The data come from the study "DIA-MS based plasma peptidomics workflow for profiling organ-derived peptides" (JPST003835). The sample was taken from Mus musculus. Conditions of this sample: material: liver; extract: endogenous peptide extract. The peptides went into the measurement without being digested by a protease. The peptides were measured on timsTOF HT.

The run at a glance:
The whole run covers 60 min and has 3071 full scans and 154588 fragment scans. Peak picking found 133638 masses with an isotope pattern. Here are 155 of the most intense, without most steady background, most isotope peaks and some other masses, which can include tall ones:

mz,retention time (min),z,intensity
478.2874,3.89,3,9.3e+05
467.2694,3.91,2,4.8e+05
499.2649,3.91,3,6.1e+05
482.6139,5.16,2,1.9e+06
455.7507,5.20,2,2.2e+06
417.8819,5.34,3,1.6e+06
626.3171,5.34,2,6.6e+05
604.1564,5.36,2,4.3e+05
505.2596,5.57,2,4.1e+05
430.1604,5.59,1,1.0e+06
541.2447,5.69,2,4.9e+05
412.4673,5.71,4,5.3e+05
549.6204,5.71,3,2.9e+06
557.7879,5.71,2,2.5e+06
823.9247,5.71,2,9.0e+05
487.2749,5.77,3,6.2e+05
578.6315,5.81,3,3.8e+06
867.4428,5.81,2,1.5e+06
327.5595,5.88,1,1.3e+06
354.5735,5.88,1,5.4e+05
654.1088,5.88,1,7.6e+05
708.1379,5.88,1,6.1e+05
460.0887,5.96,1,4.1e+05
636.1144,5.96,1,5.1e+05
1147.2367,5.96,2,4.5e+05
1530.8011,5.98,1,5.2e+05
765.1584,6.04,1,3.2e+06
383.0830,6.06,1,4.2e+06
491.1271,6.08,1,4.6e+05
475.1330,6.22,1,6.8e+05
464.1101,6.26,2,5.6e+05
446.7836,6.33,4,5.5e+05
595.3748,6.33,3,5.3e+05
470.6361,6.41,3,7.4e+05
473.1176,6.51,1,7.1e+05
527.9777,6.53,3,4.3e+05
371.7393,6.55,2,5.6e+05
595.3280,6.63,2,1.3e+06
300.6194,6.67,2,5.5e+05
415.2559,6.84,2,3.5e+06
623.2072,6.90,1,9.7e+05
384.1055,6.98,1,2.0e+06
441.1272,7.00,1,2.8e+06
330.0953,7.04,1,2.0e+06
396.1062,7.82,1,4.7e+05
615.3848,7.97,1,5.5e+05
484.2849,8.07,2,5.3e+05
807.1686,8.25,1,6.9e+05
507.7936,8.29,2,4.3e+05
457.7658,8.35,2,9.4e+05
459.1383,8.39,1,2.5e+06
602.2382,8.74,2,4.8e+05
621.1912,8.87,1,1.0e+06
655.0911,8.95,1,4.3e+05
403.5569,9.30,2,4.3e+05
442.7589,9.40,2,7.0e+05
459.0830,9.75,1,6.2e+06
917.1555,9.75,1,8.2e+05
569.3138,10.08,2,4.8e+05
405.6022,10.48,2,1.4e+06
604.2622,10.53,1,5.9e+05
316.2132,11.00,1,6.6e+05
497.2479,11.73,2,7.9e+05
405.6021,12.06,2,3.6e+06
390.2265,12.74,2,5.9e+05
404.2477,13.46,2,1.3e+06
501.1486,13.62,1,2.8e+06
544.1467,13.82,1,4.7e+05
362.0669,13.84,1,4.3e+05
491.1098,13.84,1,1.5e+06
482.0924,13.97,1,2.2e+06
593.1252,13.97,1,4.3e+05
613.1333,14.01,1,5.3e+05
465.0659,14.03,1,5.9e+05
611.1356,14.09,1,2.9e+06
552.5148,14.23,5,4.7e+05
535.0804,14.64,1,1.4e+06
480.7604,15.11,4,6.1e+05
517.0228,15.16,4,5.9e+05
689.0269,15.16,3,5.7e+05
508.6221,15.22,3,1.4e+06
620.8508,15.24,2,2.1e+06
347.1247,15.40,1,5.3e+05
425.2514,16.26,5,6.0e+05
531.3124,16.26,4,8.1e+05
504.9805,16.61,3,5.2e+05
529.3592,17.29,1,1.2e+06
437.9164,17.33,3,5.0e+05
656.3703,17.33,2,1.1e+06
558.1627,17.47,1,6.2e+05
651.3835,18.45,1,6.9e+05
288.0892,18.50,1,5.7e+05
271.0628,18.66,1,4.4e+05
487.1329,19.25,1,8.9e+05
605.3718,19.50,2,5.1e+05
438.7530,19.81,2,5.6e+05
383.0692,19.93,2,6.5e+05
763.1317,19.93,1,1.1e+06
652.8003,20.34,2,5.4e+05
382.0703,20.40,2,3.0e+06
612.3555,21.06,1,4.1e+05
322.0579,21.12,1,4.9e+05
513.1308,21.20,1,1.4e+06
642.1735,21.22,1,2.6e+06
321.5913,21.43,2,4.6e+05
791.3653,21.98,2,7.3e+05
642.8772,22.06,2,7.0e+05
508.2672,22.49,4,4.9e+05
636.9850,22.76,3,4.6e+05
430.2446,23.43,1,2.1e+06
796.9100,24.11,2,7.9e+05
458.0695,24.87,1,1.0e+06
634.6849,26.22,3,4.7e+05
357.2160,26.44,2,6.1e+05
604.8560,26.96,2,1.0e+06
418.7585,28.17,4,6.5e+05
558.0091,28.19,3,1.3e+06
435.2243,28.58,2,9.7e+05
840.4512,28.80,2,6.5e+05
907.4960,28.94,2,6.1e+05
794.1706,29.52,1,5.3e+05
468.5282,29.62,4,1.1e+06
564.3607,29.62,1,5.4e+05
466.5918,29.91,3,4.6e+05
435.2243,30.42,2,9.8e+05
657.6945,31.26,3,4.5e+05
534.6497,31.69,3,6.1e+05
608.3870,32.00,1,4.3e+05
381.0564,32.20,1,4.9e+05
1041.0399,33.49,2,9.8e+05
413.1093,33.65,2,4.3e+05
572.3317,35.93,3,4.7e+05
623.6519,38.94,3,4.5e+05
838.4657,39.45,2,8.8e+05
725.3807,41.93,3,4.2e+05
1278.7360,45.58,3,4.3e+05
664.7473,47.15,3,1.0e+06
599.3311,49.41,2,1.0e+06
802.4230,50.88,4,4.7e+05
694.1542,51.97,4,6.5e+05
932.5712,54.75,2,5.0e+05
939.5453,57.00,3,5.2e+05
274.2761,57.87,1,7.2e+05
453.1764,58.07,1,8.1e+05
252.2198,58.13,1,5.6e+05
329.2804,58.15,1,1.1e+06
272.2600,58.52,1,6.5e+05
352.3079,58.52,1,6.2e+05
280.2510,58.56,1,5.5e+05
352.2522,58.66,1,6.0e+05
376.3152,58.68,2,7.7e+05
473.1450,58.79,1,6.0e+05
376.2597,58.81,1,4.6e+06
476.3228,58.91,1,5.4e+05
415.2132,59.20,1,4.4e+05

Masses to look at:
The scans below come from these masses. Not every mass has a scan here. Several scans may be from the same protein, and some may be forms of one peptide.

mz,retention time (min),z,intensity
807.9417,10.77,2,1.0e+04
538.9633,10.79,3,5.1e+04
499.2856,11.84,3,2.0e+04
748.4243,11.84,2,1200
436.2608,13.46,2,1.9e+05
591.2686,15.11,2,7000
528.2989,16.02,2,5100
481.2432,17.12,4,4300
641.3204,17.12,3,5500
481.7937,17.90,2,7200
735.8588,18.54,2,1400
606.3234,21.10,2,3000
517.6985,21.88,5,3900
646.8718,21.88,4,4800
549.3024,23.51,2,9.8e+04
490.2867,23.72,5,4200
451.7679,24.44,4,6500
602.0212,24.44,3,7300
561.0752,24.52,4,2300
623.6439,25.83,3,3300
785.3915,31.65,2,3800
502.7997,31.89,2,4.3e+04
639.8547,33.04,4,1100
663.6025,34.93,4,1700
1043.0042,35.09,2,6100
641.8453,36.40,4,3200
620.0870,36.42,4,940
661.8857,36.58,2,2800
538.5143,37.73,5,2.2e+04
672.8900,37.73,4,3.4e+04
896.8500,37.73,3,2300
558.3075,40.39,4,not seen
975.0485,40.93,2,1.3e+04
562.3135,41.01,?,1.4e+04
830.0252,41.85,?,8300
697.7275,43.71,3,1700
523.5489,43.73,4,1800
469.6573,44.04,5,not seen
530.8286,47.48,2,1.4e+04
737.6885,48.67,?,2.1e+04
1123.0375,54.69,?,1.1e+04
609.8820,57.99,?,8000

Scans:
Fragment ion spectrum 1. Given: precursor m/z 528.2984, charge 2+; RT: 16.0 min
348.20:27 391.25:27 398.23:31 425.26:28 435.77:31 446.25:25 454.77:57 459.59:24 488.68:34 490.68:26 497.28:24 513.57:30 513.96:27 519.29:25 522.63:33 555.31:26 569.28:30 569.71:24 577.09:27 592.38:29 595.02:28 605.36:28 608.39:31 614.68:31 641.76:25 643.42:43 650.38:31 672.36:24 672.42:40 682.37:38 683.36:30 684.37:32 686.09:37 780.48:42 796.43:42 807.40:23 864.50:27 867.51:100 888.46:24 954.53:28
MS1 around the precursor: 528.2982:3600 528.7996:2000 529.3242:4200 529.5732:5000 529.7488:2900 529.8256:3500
What each peak is: y5 (643.42), y6 (780.48), y7 (867.51), y8 (954.53), b5 (569.28), b6 (682.37), b7++ (398.23), b8++ (454.77), parent-H2O++ (519.29)
What it could be:
1. TSSHRLLLE (0.99)
Source protein: Probable imidazolonepropionase (Amdhd1, Q9DBA8)

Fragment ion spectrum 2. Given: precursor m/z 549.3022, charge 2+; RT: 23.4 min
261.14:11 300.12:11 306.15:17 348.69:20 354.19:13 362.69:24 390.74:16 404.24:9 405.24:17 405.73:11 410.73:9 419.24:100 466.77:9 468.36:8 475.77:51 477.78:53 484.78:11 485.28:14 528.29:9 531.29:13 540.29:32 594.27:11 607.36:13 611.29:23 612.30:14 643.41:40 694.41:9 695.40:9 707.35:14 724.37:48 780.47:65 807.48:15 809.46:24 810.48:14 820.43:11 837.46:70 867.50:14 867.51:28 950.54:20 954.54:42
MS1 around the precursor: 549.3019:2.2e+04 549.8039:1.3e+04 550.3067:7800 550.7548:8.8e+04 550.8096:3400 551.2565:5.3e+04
Compared with scan 1, the neutral mass is about 42.01 Da heavier. Shared peaks include that scan's y5, y6, y7 and y8. Shifted by that mass, divided by the ion's charge: that scan's b5 to 611.29, b6 to 724.37, b7++ to 419.24, b8++ to 475.77.
What each peak is: y2 (261.14), y5 (643.41), y6 (780.47), y6++ (390.74), y7 (867.51), y8 (954.54), y8++ (477.78), b5 (611.29), b5++ (306.15), b6 (724.37), b6++ (362.69), b7 (837.46), b7++ (419.24), b8 (950.54), b8++ (475.77), b3-H2O (300.12), b6-NH3 (707.35), b7-NH3 (820.43), b8-H2O++ (466.77), a7 (809.46), parent-H2O++ (540.29)
What it could be:
1. (+42.01)-TSSHRLLLE (0.99)
Source protein: Probable imidazolonepropionase (Amdhd1, Q9DBA8)

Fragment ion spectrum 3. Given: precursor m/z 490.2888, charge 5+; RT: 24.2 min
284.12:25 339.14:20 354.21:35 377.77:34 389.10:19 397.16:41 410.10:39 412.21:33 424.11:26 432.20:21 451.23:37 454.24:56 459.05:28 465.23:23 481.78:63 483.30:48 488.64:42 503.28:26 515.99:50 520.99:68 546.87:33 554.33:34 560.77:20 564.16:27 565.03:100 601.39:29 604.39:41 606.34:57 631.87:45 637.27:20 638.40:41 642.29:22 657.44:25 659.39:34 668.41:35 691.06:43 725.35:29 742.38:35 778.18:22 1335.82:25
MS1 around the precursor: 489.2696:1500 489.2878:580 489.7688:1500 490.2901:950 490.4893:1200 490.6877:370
What each peak is: y6++ (377.77), y9++ (546.87), y10++ (604.39), y11 (1335.82), y11++ (668.41), y12+++ (488.64), y13+++ (520.99), y11-H2O++ (659.39)
What it could be:
1. SSVSNEALVPKQDLPQIKRPLK (0.90)
Source protein: Required for meiotic nuclear division protein 1 homolog (Rmnd1, Q8CI78)

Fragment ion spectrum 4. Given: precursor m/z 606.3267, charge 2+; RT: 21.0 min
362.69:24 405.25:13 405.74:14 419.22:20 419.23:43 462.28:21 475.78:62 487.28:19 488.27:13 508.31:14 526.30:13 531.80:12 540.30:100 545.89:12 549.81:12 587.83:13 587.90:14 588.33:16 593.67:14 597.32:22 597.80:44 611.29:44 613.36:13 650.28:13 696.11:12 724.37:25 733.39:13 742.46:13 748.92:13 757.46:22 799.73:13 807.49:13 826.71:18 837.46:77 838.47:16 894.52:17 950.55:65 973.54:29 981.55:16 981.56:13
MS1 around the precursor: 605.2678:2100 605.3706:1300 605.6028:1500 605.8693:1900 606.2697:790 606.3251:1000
Compared with scan 2, the neutral mass is about 114.05 Da heavier. Recurring here: that scan's b5, b6, b6++, b7, b7++, b8 and b8++. Moved by the same mass: that scan's y5 to 757.46 (y6 here), y6 to 894.52 (y7 here), y7 to 981.55 (y8 here).
What each peak is: y4 (488.27), y6 (757.46), y7 (894.52), y8 (981.55), b5 (611.29), b6 (724.37), b6++ (362.69), b7 (837.46), b7++ (419.23), b8 (950.55), b8++ (475.78), b9++ (540.30), parent-H2O++ (597.32), parent-NH3++ (597.80)
What it could be:
1. (+42.01)-TSSHRLLLEN (0.99)
Source protein: Probable imidazolonepropionase (Amdhd1, Q9DBA8)

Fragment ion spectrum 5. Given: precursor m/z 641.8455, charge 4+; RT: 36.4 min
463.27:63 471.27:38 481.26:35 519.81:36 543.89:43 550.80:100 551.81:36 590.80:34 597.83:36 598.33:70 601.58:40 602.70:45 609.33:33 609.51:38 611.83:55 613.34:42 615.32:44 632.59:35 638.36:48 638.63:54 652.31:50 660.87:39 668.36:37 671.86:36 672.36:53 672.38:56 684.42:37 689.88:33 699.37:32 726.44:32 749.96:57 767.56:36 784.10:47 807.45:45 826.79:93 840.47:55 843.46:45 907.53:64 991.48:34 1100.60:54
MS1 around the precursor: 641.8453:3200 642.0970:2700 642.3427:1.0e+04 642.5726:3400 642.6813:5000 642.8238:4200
What each peak is: y4 (598.33), y5 (726.44), y6 (840.47), y8 (1100.60), y8++ (550.80), y9++ (615.32), y10++ (671.86), y15+++ (638.36), y20+++ (807.45), b7 (652.31), b12++ (611.83), b13++ (668.36), y10++ 13C (672.36)
What it could be:
1. SGAGEHLKTDLLLEPYNKYRFL (0.90)
Source protein: Myosin-9 (Myh9, Q8VDD5)

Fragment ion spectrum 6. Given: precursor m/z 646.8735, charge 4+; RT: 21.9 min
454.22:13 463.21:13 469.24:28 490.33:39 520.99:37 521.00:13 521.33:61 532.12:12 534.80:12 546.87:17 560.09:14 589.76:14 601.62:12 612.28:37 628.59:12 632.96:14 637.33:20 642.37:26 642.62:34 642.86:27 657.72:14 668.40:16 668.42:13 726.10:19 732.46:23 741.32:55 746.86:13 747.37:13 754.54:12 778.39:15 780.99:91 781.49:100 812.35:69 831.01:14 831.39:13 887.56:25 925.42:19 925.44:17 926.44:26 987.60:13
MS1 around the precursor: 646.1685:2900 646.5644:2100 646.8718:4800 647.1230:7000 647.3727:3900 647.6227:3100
Against scan 3, the neutral mass is about 137.06 Da heavier. The peaks in common include scan 3's y9++, y11++ and y13+++.
What each peak is: y6 (754.54), y8++ (490.33), y9++ (546.87), y11++ (668.40), y12++ (732.46), y13++ (780.99), y13+++ (520.99), b6 (612.28), b7 (741.32), b8 (812.35), b9 (925.44), b9++ (463.21), b14++ (746.86), b9-H2O++ (454.22), parent-H2O++++ (642.37), parent-NH3++++ (642.62), PKQD internal (469.24), y13+++ 13C (521.33), b14++ 13C (747.37), y13++ 13C (781.49)
What it could be:
1. HSSVSNEALVPKQDLPQIKRPLK (0.90)
Source protein: Required for meiotic nuclear division protein 1 homolog (Rmnd1, Q8CI78)

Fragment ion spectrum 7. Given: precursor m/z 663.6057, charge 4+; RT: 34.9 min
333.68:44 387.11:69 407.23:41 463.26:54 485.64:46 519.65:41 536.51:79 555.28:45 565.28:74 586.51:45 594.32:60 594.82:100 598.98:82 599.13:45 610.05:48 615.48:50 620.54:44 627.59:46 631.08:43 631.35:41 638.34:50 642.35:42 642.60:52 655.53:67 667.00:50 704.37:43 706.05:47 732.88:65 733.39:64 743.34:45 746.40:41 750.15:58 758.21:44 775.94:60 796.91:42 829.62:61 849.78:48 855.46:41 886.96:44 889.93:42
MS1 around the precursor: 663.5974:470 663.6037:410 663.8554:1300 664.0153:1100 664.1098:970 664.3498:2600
What each peak is: y6++ (407.23), y9++ (594.32), y21++++ (627.59), y22+++ (855.46), b11++ (555.28), b14++ (732.88)
What it could be:
1. SGAGEHLKTDLLLEPYNKYRFLS (0.60)
2. something unlisted (0.40)
Source protein: Myosin-9 (Myh9, Q8VDD5), if the peptide is right

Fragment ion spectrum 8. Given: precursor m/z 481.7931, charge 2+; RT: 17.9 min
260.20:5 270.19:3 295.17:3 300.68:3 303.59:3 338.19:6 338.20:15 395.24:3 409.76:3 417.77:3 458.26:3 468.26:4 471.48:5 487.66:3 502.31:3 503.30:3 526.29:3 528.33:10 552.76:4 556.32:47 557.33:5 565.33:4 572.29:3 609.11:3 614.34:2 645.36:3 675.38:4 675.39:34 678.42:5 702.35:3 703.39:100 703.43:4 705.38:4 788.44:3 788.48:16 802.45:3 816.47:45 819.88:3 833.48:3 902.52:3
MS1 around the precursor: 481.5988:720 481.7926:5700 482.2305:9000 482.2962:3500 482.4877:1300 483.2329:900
What each peak is: y2 (260.20), y5 (565.33), y6 (678.42), y7++ (417.77), b6 (556.32), b7 (703.39), b8 (816.47), b5-NH3 (468.26), a6 (528.33), a7 (675.39), a8 (788.48), RI internal (270.19)
What it could be:
1. AGRISAFLK (0.98)
Source protein: NADH dehydrogenase [ubiquinone] 1 alpha subcomplex subunit 3 (Ndufa3, Q9CQ91)

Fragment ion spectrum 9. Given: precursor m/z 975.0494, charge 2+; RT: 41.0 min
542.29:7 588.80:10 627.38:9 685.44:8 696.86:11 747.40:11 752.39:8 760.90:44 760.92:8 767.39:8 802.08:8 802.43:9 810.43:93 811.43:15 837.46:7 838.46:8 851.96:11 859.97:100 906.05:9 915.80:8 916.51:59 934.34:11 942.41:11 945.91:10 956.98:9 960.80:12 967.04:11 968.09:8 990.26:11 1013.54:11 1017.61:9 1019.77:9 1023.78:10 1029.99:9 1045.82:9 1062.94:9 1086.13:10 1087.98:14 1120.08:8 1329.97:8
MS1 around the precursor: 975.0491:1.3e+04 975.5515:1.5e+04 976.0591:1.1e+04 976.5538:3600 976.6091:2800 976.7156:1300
What each peak is: b7 (837.46), b12++ (696.86), b13++ (760.90), b14++ (810.43), b15++ (859.97), b16++ (916.51), b10-NH3++ (588.80), b13-NH3++ (752.39)
What it could be:
1. (+42.01)-TSSHRLLLENAQQVVLV (0.90)
Source protein: Probable imidazolonepropionase (Amdhd1, Q9DBA8)

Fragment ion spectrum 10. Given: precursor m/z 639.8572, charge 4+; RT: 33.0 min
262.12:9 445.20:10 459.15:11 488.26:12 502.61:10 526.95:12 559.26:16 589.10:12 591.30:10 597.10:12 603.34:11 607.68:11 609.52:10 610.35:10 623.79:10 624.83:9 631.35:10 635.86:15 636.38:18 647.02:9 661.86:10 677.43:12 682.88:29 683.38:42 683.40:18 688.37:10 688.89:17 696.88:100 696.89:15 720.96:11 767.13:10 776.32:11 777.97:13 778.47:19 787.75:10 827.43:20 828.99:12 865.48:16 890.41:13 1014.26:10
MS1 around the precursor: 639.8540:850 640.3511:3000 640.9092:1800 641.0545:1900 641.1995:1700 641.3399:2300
What each peak is: y13++ (777.97), b7 (776.32), b8++ (445.20), b10++ (559.26), y13++ 13C (778.47)
What it could be:
1. (-17.03)-QFGGHHELIDYVITKGKVIYKK (0.60)
2. something unlisted (0.40)
Source protein: Probable imidazolonepropionase (Amdhd1, Q9DBA8), if the peptide is right

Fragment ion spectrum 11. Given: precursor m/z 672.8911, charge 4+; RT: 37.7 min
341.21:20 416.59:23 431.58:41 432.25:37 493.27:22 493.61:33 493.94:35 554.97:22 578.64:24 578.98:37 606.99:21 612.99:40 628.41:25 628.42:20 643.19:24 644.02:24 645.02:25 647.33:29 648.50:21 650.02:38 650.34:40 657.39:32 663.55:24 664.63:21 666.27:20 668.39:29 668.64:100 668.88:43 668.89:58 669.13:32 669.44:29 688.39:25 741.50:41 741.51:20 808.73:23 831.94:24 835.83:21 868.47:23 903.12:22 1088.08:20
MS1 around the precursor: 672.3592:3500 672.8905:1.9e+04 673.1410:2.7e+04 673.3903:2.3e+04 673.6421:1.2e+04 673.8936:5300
What each peak is: y5 (628.41), y6 (741.50), b13+++ (493.27), b15++ (831.94), b15+++ (554.97), b16+++ (578.64), b18+++ (650.02), b20++ (1088.08), parent-H2O++++ (668.39), parent-NH3++++ (668.64), b13+++ 13C (493.61), b13+++ 13C2 (493.94), b16+++ 13C (578.98), parent-NH3++++ 13C (668.88), parent-NH3++++ 13C (668.89), parent-NH3++++ 13C2 (669.13)
What it could be:
1. ARLRTATLRHDADGQATLLNLLLR (0.90)
Source protein: 26S proteasome non-ATPase regulatory subunit 3 (Psmd3, P14685)

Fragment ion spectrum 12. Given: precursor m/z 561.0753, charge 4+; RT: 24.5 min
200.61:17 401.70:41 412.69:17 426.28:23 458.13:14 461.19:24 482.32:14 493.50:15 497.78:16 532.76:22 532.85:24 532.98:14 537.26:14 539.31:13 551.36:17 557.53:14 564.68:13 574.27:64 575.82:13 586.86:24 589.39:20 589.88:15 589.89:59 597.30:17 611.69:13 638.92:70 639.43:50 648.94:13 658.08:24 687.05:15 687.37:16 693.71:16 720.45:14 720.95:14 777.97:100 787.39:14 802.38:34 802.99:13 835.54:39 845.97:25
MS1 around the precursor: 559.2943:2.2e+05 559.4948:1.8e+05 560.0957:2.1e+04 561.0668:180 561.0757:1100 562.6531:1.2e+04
What each peak is: y4 (551.36), y7 (835.54), y8++ (482.32), y9++ (532.85), y10++ (589.39), y11++ (638.92), y11+++ (426.28), y12++ (720.45), y13++ (777.97), b4 (461.19), b5 (574.27), b6 (687.37), b7 (802.38), b7++ (401.70), b9++ (532.76), b15++ (845.97), y12++ 13C (720.95)
What it could be:
1. GHHELIDYVITKGKVIYKK (0.99)
Source protein: Probable imidazolonepropionase (Amdhd1, Q9DBA8)

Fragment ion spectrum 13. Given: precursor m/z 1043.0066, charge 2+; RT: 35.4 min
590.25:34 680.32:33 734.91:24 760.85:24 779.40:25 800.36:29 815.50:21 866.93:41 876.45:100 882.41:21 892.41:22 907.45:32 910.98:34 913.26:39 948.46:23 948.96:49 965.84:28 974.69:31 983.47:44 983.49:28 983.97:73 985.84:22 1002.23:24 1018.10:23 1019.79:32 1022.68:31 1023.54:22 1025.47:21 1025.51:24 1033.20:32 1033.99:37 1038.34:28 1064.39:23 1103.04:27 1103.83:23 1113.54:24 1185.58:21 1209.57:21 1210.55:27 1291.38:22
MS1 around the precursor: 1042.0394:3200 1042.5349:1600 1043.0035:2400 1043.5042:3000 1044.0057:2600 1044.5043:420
What each peak is: y7 (680.32), y8 (779.40), y9 (876.45), b12 (1209.57), b15++ (760.85), b20++ (983.47), b18-H2O++ (882.41), parent-H2O++ (1033.99), b20++ 13C (983.97)
What it could be:
1. SNRSGM(+15.99)TTGSTLPVDGGFLAT (0.90)
Source protein: L-xylulose reductase (Dcxr, Q91X52)

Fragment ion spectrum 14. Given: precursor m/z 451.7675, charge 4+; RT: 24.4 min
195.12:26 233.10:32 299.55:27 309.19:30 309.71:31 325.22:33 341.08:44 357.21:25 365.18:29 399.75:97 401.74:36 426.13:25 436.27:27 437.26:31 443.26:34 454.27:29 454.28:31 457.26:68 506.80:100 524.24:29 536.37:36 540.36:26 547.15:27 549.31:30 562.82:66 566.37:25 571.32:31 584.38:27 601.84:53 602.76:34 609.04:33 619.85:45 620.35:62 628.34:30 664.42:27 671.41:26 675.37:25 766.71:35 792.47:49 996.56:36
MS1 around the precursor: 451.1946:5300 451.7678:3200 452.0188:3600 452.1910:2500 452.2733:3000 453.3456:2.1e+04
What each peak is: y7++ (399.75), y8++ (457.26), y9++ (506.80), y10++ (571.32), y11++ (619.85), b3 (325.22), b5 (566.37), b7 (792.47), y10-NH3++ (562.82), y12-NH3++ (675.37), b8-H2O++ (437.26), y11++ 13C (620.35)
What it could be:
1. PKVIQPEVDTPLGRVR (0.90)
Source protein: Carboxylesterase 3B (Ces3b, Q8VCU1)

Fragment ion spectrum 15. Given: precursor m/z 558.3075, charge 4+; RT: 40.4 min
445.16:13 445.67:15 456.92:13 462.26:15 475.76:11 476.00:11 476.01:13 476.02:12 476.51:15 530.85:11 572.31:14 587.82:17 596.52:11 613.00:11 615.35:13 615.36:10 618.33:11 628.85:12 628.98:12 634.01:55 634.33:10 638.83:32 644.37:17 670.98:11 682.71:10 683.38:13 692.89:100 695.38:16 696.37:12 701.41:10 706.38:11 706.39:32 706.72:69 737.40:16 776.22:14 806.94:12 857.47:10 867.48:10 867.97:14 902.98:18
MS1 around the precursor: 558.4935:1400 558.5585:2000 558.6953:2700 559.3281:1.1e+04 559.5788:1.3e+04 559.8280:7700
What each peak is: y8++ (587.82), y9++ (644.37), y10++ (692.89), y10+++ (462.26), y12++ (806.94), y13++ (857.47), y16+++ (682.71), y17+++ (706.39), b6 (618.33), b17+++ (695.38), y17+++ 13C (706.72)
What it could be:
1. (+42.01)-AAGFKTVEPLEYYRRFLK (0.90)
Source protein: Exosome complex component RRP43 (Exosc8, Q9D753)

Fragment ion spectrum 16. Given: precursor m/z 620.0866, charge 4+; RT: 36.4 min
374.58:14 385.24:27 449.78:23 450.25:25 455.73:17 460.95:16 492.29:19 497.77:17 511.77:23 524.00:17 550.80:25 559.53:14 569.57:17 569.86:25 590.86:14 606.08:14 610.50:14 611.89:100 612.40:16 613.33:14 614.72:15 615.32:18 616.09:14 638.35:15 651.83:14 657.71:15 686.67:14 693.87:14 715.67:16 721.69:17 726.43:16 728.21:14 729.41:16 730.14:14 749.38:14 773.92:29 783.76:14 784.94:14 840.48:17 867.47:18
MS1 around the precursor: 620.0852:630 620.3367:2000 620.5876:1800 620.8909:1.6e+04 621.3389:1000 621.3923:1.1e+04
Relative to scan 5, the neutral mass is about 87.04 Da lighter. Shared peaks include that scan's y5, y6, y8++, y9++ and y15+++.
What each peak is: y5 (726.43), y6 (840.48), y8++ (550.80), y9++ (615.32), y12++ (784.94), y15+++ (638.35), y19+++ (783.76), b10++ (511.77)
What it could be:
1. GAGEHLKTDLLLEPYNKYRFL (0.90)
Source protein: Myosin-9 (Myh9, Q8VDD5)

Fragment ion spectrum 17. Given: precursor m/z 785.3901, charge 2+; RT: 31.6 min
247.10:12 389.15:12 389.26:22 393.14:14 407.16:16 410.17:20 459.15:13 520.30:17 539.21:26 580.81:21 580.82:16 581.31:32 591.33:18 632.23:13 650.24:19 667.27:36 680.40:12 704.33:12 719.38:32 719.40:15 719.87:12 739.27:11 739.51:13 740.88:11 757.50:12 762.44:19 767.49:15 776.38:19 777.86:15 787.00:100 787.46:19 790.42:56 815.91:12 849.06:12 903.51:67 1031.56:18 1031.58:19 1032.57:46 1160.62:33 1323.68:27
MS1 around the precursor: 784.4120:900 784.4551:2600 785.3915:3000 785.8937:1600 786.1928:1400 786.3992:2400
What each peak is: y2 (247.10), y3 (410.17), y4 (539.21), y5 (667.27), b3 (389.26), b4 (520.30), b5 (591.33), b6 (719.38), b7 (790.42), b8 (903.51), b9 (1031.58), b10 (1160.62), b10++ (580.81), b11 (1323.68), y3-NH3 (393.14), y5-NH3 (650.24), a7 (762.44), parent-H2O++ (776.38), EYN-H2O internal (389.15), EYN internal (407.16)
What it could be:
1. KLFMAQALQEYNN (0.99)
Source protein: Eukaryotic translation initiation factor 3 subunit H (Eif3h, Q91WK2)

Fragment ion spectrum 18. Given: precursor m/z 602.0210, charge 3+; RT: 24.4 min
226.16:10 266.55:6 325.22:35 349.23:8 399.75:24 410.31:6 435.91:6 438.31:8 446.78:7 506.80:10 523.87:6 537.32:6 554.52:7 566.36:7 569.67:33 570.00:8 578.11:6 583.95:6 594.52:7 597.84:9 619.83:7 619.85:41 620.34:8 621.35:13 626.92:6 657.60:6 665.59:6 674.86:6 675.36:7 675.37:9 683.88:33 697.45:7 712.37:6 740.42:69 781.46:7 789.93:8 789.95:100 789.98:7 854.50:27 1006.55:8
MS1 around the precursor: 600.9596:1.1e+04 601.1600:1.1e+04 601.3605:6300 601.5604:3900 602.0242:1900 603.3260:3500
Same neutral mass as scan 14, at another charge and at about the same time. Recurring here: that scan's b3, b5, y7++, y9++ and y11++.
What each peak is: y6 (697.45), y7++ (399.75), y9++ (506.80), y11++ (619.85), y12++ (683.88), y13++ (740.42), y14++ (789.95), y15+++ (569.67), b2 (226.16), b3 (325.22), b4 (438.31), b5 (566.36), b9 (1006.55), y7-NH3 (781.46), y12-H2O++ (674.86), y12-NH3++ (675.36), a4 (410.31)
What it could be:
1. PKVIQPEVDTPLGRVR (0.90)
Source protein: Carboxylesterase 3B (Ces3b, Q8VCU1)

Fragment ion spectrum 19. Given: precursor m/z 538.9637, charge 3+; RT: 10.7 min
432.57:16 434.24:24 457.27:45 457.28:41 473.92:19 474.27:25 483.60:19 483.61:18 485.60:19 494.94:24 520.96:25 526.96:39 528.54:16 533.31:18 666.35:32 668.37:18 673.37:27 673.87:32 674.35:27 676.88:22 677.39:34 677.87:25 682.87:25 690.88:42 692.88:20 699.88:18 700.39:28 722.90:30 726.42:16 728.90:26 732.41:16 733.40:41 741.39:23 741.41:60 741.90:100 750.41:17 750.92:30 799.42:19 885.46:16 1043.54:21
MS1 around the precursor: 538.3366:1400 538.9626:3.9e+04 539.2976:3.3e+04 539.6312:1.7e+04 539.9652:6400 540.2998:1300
What each peak is: b4 (457.28), b8 (885.46), b13++ (699.88), b14++ (750.41), y10-H2O (1043.54), b6-NH3 (666.35), b8-H2O++ (434.24), b13-H2O++ (690.88), b14-H2O++ (741.41), b14-NH3++ (741.90), b13++ 13C (700.39)
What it could be:
1. QTKVPETTQKASVTP (0.90)
Source protein: GTP:AMP phosphotransferase AK3, mitochondrial (Ak3, Q9WTP7)

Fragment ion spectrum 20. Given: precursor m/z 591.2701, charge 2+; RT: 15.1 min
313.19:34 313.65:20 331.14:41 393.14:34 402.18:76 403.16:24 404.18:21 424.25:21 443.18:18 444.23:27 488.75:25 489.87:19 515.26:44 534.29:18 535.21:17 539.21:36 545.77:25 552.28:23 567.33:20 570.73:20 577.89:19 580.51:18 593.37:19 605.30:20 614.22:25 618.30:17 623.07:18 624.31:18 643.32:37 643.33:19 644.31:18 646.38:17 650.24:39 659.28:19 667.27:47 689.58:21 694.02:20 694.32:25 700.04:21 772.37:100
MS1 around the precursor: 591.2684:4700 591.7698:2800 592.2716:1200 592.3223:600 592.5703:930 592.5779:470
Against scan 17, the neutral mass is about 388.24 Da lighter. Shared peaks include that scan's y4 and y5. Moved by the same mass: that scan's b6 to 331.14 (b3 here), b7 to 402.18 (b4 here), b8 to 515.26 (b5 here), b10 to 772.37 (b7 here).
What each peak is: y4 (539.21), y5 (667.27), b3 (331.14), b4 (402.18), b5 (515.26), b6 (643.32), b7 (772.37), y3-NH3 (393.14), y5-NH3 (650.24), QAL internal (313.19), QEYN internal (535.21)
What it could be:
1. MAQALQEYNN (0.99)
Source protein: Eukaryotic translation initiation factor 3 subunit H (Eif3h, Q91WK2)

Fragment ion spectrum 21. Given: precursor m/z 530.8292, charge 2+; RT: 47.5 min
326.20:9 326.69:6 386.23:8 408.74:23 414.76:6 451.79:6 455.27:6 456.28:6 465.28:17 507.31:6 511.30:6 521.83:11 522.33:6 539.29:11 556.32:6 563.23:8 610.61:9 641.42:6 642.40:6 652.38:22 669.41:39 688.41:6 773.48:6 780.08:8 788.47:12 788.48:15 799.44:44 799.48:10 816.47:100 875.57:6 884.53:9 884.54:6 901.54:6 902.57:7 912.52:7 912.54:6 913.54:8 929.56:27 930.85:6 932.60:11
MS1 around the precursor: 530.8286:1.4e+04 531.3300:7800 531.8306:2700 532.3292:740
What each peak is: y7 (875.57), y8 (932.60), b5 (556.32), b6 (669.41), b7 (816.47), b7++ (408.74), b8 (929.56), b8++ (465.28), b5-NH3 (539.29), b6-NH3 (652.38), b6-NH3++ (326.69), b8-NH3 (912.54), b8-H2O++ (456.28), a7 (788.48)
What it could be:
1. QGLRTLFLL (0.99)
Source protein: Protein AMBP (Ambp, Q07456)

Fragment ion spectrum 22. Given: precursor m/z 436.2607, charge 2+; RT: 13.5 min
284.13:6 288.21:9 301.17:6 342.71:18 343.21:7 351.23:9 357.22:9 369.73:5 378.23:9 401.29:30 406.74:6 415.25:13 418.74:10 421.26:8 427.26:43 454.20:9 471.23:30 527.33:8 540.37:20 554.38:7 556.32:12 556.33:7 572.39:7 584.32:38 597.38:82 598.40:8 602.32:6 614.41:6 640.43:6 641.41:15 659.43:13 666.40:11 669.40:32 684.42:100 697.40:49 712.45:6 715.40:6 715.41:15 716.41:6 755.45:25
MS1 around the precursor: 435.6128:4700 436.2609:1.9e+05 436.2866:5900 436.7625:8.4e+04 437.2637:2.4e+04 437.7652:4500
What each peak is: y2 (288.21), y3 (401.29), y5 (614.41), y6++ (351.23), b5 (471.23), b6 (584.32), b7 (697.40), y4-NH3 (540.37), y5-NH3 (597.38), y6-NH3 (684.42), y6-NH3++ (342.71), y7-NH3 (755.45), y7-NH3++ (378.23), b5-NH3 (454.20), a6 (556.32), a7 (669.40), parent-H2O++ (427.26)
What it could be:
1. (+42.01)-GASGRLLR (0.99)
Source protein: GTP:AMP phosphotransferase AK3, mitochondrial (Ak3, Q9WTP7)

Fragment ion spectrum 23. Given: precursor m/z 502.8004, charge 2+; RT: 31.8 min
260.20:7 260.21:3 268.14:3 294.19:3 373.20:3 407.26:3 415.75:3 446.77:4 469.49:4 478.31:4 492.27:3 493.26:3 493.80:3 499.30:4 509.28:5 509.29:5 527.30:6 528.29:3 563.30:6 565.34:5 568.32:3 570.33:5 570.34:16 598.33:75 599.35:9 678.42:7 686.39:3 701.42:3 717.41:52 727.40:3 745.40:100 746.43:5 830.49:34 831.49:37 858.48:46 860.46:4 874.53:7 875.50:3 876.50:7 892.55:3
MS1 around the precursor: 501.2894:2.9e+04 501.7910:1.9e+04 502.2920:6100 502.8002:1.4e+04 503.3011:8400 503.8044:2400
Relative to scan 8, this peptide measures about 42.01 Da heavier. Recurring here: scan 8's y2, y5 and y6. Shifted by that mass: scan 8's b6 to 598.33, b7 to 745.40, b8 to 858.48.
What each peak is: y2 (260.20), y3 (407.26), y4 (478.31), y5 (565.34), y6 (678.42), b5 (527.30), b6 (598.33), b7 (745.40), b7++ (373.20), b8 (858.48), y8-NH3 (874.53), b5-H2O (509.28), b7-H2O (727.40), a5 (499.30), a6 (570.34), a7 (717.41), a8 (830.49), parent-H2O++ (493.80)
What it could be:
1. (+42.01)-AGRISAFLK (0.99)
Source protein: NADH dehydrogenase [ubiquinone] 1 alpha subcomplex subunit 3 (Ndufa3, Q9CQ91)

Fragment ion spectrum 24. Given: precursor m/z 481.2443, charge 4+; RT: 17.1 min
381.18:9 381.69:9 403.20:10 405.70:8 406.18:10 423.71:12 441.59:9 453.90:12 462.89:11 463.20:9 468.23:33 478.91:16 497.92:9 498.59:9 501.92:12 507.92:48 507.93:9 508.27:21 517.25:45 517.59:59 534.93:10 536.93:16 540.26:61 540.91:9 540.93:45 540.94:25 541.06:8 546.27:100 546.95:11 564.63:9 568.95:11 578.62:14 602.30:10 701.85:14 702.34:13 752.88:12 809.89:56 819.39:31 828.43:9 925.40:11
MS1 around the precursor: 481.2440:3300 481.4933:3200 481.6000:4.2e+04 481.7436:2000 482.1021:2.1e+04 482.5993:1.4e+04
What each peak is: b7 (925.40), b7++ (463.20), b11++ (701.85), b11+++ (468.23), b12+++ (517.25), b13+++ (546.27), b14+++ (578.62), b13-H2O++ (809.89), AFSP internal (403.20), b12+++ 13C (517.59)
What it could be:
1. DHRTYHDLRHAFSPVA (0.90)
Source protein: Alpha-2-HS-glycoprotein (Ahsg, P29699)

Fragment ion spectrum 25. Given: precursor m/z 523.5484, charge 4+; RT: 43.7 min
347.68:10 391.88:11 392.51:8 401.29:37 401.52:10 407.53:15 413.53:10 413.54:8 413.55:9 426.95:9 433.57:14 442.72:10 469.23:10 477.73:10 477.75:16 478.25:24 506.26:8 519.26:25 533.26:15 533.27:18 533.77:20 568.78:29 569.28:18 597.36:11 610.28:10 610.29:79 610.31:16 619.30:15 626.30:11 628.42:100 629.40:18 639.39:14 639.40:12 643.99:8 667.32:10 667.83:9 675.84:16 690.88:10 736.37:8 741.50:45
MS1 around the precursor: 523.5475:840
Compared with scan 11, this peptide measures about 597.37 Da lighter. The peaks in common include scan 11's y5 and y6. Moved by the same mass, divided by the ion's charge: that scan's b15++ to 533.26 (b10++ here).
What each peak is: y3 (401.29), y5 (628.42), y6 (741.50), b6++ (347.68), b9++ (469.23), b10++ (533.26), b11++ (568.78), b12++ (619.30), b13++ (675.84), y11-H2O++ (597.36), b12-H2O++ (610.29), b13-NH3++ (667.32)
What it could be:
1. ATLRHDADGQATLLNLLLR (0.90)
Source protein: 26S proteasome non-ATPase regulatory subunit 3 (Psmd3, P14685)

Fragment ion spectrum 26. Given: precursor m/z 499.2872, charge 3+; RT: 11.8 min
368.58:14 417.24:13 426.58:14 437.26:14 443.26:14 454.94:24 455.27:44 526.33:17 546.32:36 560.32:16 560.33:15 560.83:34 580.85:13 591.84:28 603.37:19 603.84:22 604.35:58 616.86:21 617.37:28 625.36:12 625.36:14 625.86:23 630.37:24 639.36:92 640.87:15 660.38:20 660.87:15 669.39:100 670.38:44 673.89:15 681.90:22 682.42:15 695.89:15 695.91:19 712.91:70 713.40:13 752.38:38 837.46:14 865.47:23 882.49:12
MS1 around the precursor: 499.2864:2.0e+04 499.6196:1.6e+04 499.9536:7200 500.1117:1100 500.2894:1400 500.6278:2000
What each peak is: y12++ (640.87), y13++ (669.39), y14++ (712.91), b8 (752.38), b9 (865.47), b13++ (639.36), b14++ (695.89), y13-H2O++ (660.38), y13-NH3++ (660.87)
What it could be:
1. ASGVGRSHIKNGLLS (0.99)
Source protein: 55 kDa erythrocyte membrane protein (Mpp1, P70290)

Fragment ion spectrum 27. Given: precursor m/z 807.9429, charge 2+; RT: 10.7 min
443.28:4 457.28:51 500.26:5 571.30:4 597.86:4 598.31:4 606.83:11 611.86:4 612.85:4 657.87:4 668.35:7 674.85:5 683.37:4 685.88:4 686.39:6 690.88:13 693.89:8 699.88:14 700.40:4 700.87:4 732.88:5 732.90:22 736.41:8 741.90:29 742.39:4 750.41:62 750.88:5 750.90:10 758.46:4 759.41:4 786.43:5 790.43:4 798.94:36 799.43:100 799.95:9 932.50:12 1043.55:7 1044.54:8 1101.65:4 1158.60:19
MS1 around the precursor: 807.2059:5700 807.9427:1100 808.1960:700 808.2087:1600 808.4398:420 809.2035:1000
The same neutral mass as scan 19, in a different charge state and at about the same time. The peaks in common include that scan's b4, b13++ and b14++.
What each peak is: y9 (932.50), y11 (1158.60), b4 (457.28), b6 (683.37), b11++ (606.83), b13++ (699.88), b14++ (750.41), y10-H2O (1043.55), b11-NH3++ (598.31), b13-H2O++ (690.88), b14-NH3++ (741.90), parent-H2O++ (798.94), parent-NH3++ (799.43), y10-H2O 13C (1044.54)
What it could be:
1. QTKVPETTQKASVTP (0.90)
Source protein: GTP:AMP phosphotransferase AK3, mitochondrial (Ak3, Q9WTP7)

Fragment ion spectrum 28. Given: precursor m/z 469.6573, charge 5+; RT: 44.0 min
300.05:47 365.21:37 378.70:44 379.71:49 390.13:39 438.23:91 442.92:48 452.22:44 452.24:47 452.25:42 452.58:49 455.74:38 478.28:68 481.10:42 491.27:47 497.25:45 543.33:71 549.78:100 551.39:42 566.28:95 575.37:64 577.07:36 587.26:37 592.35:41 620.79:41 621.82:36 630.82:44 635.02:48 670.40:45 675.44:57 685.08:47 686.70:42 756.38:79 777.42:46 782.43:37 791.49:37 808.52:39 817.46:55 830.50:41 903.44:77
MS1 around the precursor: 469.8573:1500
What each peak is: b3 (365.21), b6 (756.38), b6++ (378.70), b7 (903.44), b7++ (452.22), b9++ (566.28), b10-NH3++ (621.82)
What it could be:
1. HARVYEFLDKLDVVRSFLH (0.60)
2. something unlisted (0.40)
Source protein: 26S proteasome non-ATPase regulatory subunit 3 (Psmd3, P14685), if the peptide is right

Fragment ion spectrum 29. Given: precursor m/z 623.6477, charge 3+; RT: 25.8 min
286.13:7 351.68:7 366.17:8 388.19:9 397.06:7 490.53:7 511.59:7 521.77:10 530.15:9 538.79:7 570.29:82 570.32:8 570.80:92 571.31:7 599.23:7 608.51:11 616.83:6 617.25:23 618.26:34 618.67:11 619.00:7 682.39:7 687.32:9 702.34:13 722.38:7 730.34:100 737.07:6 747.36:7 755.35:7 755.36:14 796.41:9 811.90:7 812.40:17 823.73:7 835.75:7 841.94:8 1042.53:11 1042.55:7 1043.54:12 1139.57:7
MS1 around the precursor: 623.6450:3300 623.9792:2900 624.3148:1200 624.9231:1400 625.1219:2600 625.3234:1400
What each peak is: y8 (1042.53), y8++ (521.77), y9++ (570.29), b5 (617.25), b6 (730.34), b12++ (755.36), b13++ (811.90), a6 (702.34), PEYRHL internal (796.41), y9++ 13C (570.80), y8 13C (1043.54)
What it could be:
1. ERDDTIPPEYRHLLD (0.90)
Source protein: Calpastatin (Cast, P51125)

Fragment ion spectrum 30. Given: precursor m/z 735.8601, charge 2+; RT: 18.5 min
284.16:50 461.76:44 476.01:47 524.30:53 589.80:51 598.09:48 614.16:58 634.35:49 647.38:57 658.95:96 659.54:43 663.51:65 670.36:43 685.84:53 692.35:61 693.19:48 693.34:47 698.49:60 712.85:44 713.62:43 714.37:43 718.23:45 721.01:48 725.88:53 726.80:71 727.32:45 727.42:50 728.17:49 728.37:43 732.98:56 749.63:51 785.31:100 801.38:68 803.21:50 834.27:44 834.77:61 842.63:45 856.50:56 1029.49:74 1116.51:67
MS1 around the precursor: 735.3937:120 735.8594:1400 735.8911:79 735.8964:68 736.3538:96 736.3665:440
What each peak is: y8 (801.38), y10 (1029.49), y11 (1116.51), y14++ (692.35), b3 (284.16)
What it could be:
1. SPVASVESASGETLH (0.90)
Source protein: Alpha-2-HS-glycoprotein (Ahsg, P29699)

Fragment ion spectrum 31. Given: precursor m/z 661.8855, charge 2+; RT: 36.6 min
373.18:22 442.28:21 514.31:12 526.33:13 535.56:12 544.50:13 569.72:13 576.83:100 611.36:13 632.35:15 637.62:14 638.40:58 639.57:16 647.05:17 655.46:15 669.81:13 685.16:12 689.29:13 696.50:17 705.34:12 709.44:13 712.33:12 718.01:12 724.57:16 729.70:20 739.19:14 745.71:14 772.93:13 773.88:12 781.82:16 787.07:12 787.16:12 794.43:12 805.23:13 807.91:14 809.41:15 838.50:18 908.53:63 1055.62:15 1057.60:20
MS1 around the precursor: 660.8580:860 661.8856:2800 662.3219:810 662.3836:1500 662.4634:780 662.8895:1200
What each peak is: y4 (442.28), y6 (638.40), y7 (709.44), y9 (908.53), y11++ (576.83)
What it could be:
1. GIPFAQAPVGPLR (0.90)
Source protein: Carboxylesterase 3B (Ces3b, Q8VCU1)

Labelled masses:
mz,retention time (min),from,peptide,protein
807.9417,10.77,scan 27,QTKVPETTQKASVTP,Ak3
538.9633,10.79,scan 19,QTKVPETTQKASVTP,Ak3
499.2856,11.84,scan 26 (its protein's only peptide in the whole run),ASGVGRSHIKNGLLS,Mpp1 (rests on one peptide)
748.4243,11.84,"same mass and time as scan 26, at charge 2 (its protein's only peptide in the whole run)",ASGVGRSHIKNGLLS,Mpp1 (rests on one peptide)
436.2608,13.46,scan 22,(+42.01)-GASGRLLR,Ak3
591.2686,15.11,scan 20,MAQALQEYNN,Eif3h
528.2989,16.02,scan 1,TSSHRLLLE,Amdhd1
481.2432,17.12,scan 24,DHRTYHDLRHAFSPVA,Ahsg
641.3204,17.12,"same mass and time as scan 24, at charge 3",DHRTYHDLRHAFSPVA,Ahsg
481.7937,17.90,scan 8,AGRISAFLK,Ndufa3
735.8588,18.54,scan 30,SPVASVESASGETLH,Ahsg
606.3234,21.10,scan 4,(+42.01)-TSSHRLLLEN,Amdhd1
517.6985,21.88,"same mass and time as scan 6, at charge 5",HSSVSNEALVPKQDLPQIKRPLK,Rmnd1
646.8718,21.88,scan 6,HSSVSNEALVPKQDLPQIKRPLK,Rmnd1
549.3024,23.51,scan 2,(+42.01)-TSSHRLLLE,Amdhd1
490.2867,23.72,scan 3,SSVSNEALVPKQDLPQIKRPLK,Rmnd1
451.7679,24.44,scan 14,PKVIQPEVDTPLGRVR,Ces3b
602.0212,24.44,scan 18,PKVIQPEVDTPLGRVR,Ces3b
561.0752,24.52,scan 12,GHHELIDYVITKGKVIYKK,Amdhd1
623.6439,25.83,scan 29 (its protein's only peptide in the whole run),ERDDTIPPEYRHLLD,Cast (rests on one peptide)
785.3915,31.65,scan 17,KLFMAQALQEYNN,Eif3h
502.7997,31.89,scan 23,(+42.01)-AGRISAFLK,Ndufa3
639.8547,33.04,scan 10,(-17.03)-QFGGHHELIDYVITKGKVIYKK (uncertain),"Amdhd1, if the peptide is right"
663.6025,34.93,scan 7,SGAGEHLKTDLLLEPYNKYRFLS (uncertain),"Myh9, if the peptide is right"
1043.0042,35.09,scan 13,SNRSGM(+15.99)TTGSTLPVDGGFLAT,Dcxr
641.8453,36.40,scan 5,SGAGEHLKTDLLLEPYNKYRFL,Myh9
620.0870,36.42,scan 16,GAGEHLKTDLLLEPYNKYRFL,Myh9
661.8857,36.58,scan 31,GIPFAQAPVGPLR,Ces3b
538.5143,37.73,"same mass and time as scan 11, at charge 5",ARLRTATLRHDADGQATLLNLLLR,Psmd3
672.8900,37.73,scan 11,ARLRTATLRHDADGQATLLNLLLR,Psmd3
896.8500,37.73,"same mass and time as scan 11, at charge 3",ARLRTATLRHDADGQATLLNLLLR,Psmd3
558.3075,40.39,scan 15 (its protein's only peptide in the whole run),(+42.01)-AAGFKTVEPLEYYRRFLK,Exosc8 (rests on one peptide)
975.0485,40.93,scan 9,(+42.01)-TSSHRLLLENAQQVVLV,Amdhd1
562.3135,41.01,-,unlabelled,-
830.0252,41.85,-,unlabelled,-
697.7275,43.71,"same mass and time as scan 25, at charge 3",ATLRHDADGQATLLNLLLR,Psmd3
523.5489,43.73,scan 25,ATLRHDADGQATLLNLLLR,Psmd3
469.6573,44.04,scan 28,HARVYEFLDKLDVVRSFLH (uncertain),"Psmd3, if the peptide is right"
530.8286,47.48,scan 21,QGLRTLFLL,Ambp
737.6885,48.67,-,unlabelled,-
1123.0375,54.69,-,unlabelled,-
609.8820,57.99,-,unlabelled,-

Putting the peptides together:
- Scans 1, 2, 4, 9 and 12: 4 peptides of Probable imidazolonepropionase (Amdhd1, Q9DBA8). These scans cover residues 2-18 and 408-426 of its 426 residues. Scan 10 may belong here too.
- Scans 3 and 6: 2 peptides of Required for meiotic nuclear division protein 1 homolog (Rmnd1, Q8CI78). These scans cover residues 128-150 of its 450 residues.
- Scans 5 and 16: 2 peptides of Myosin-9 (Myh9, Q8VDD5). These scans cover residues 282-303 of its 1960 residues. Scan 7 may belong here too.
- Scans 11 and 25: 2 peptides of 26S proteasome non-ATPase regulatory subunit 3 (Psmd3, P14685). These scans cover residues 229-252 of its 530 residues. Scan 28 may belong here too.
- Scans 14, 18 and 31: 2 peptides of Carboxylesterase 3B (Ces3b, Q8VCU1). These scans cover residues 32-47 and 65-77 of its 571 residues.
- Scans 17 and 20: 2 peptides of Eukaryotic translation initiation factor 3 subunit H (Eif3h, Q91WK2). These scans cover residues 340-352 of its 352 residues.
- Scans 19, 22 and 27: 2 peptides of GTP:AMP phosphotransferase AK3, mitochondrial (Ak3, Q9WTP7). These scans cover residues 2-9 and 213-227 of its 227 residues.
- Scans 24 and 30: 2 peptides of Alpha-2-HS-glycoprotein (Ahsg, P29699). These scans cover residues 293-319 of its 345 residues.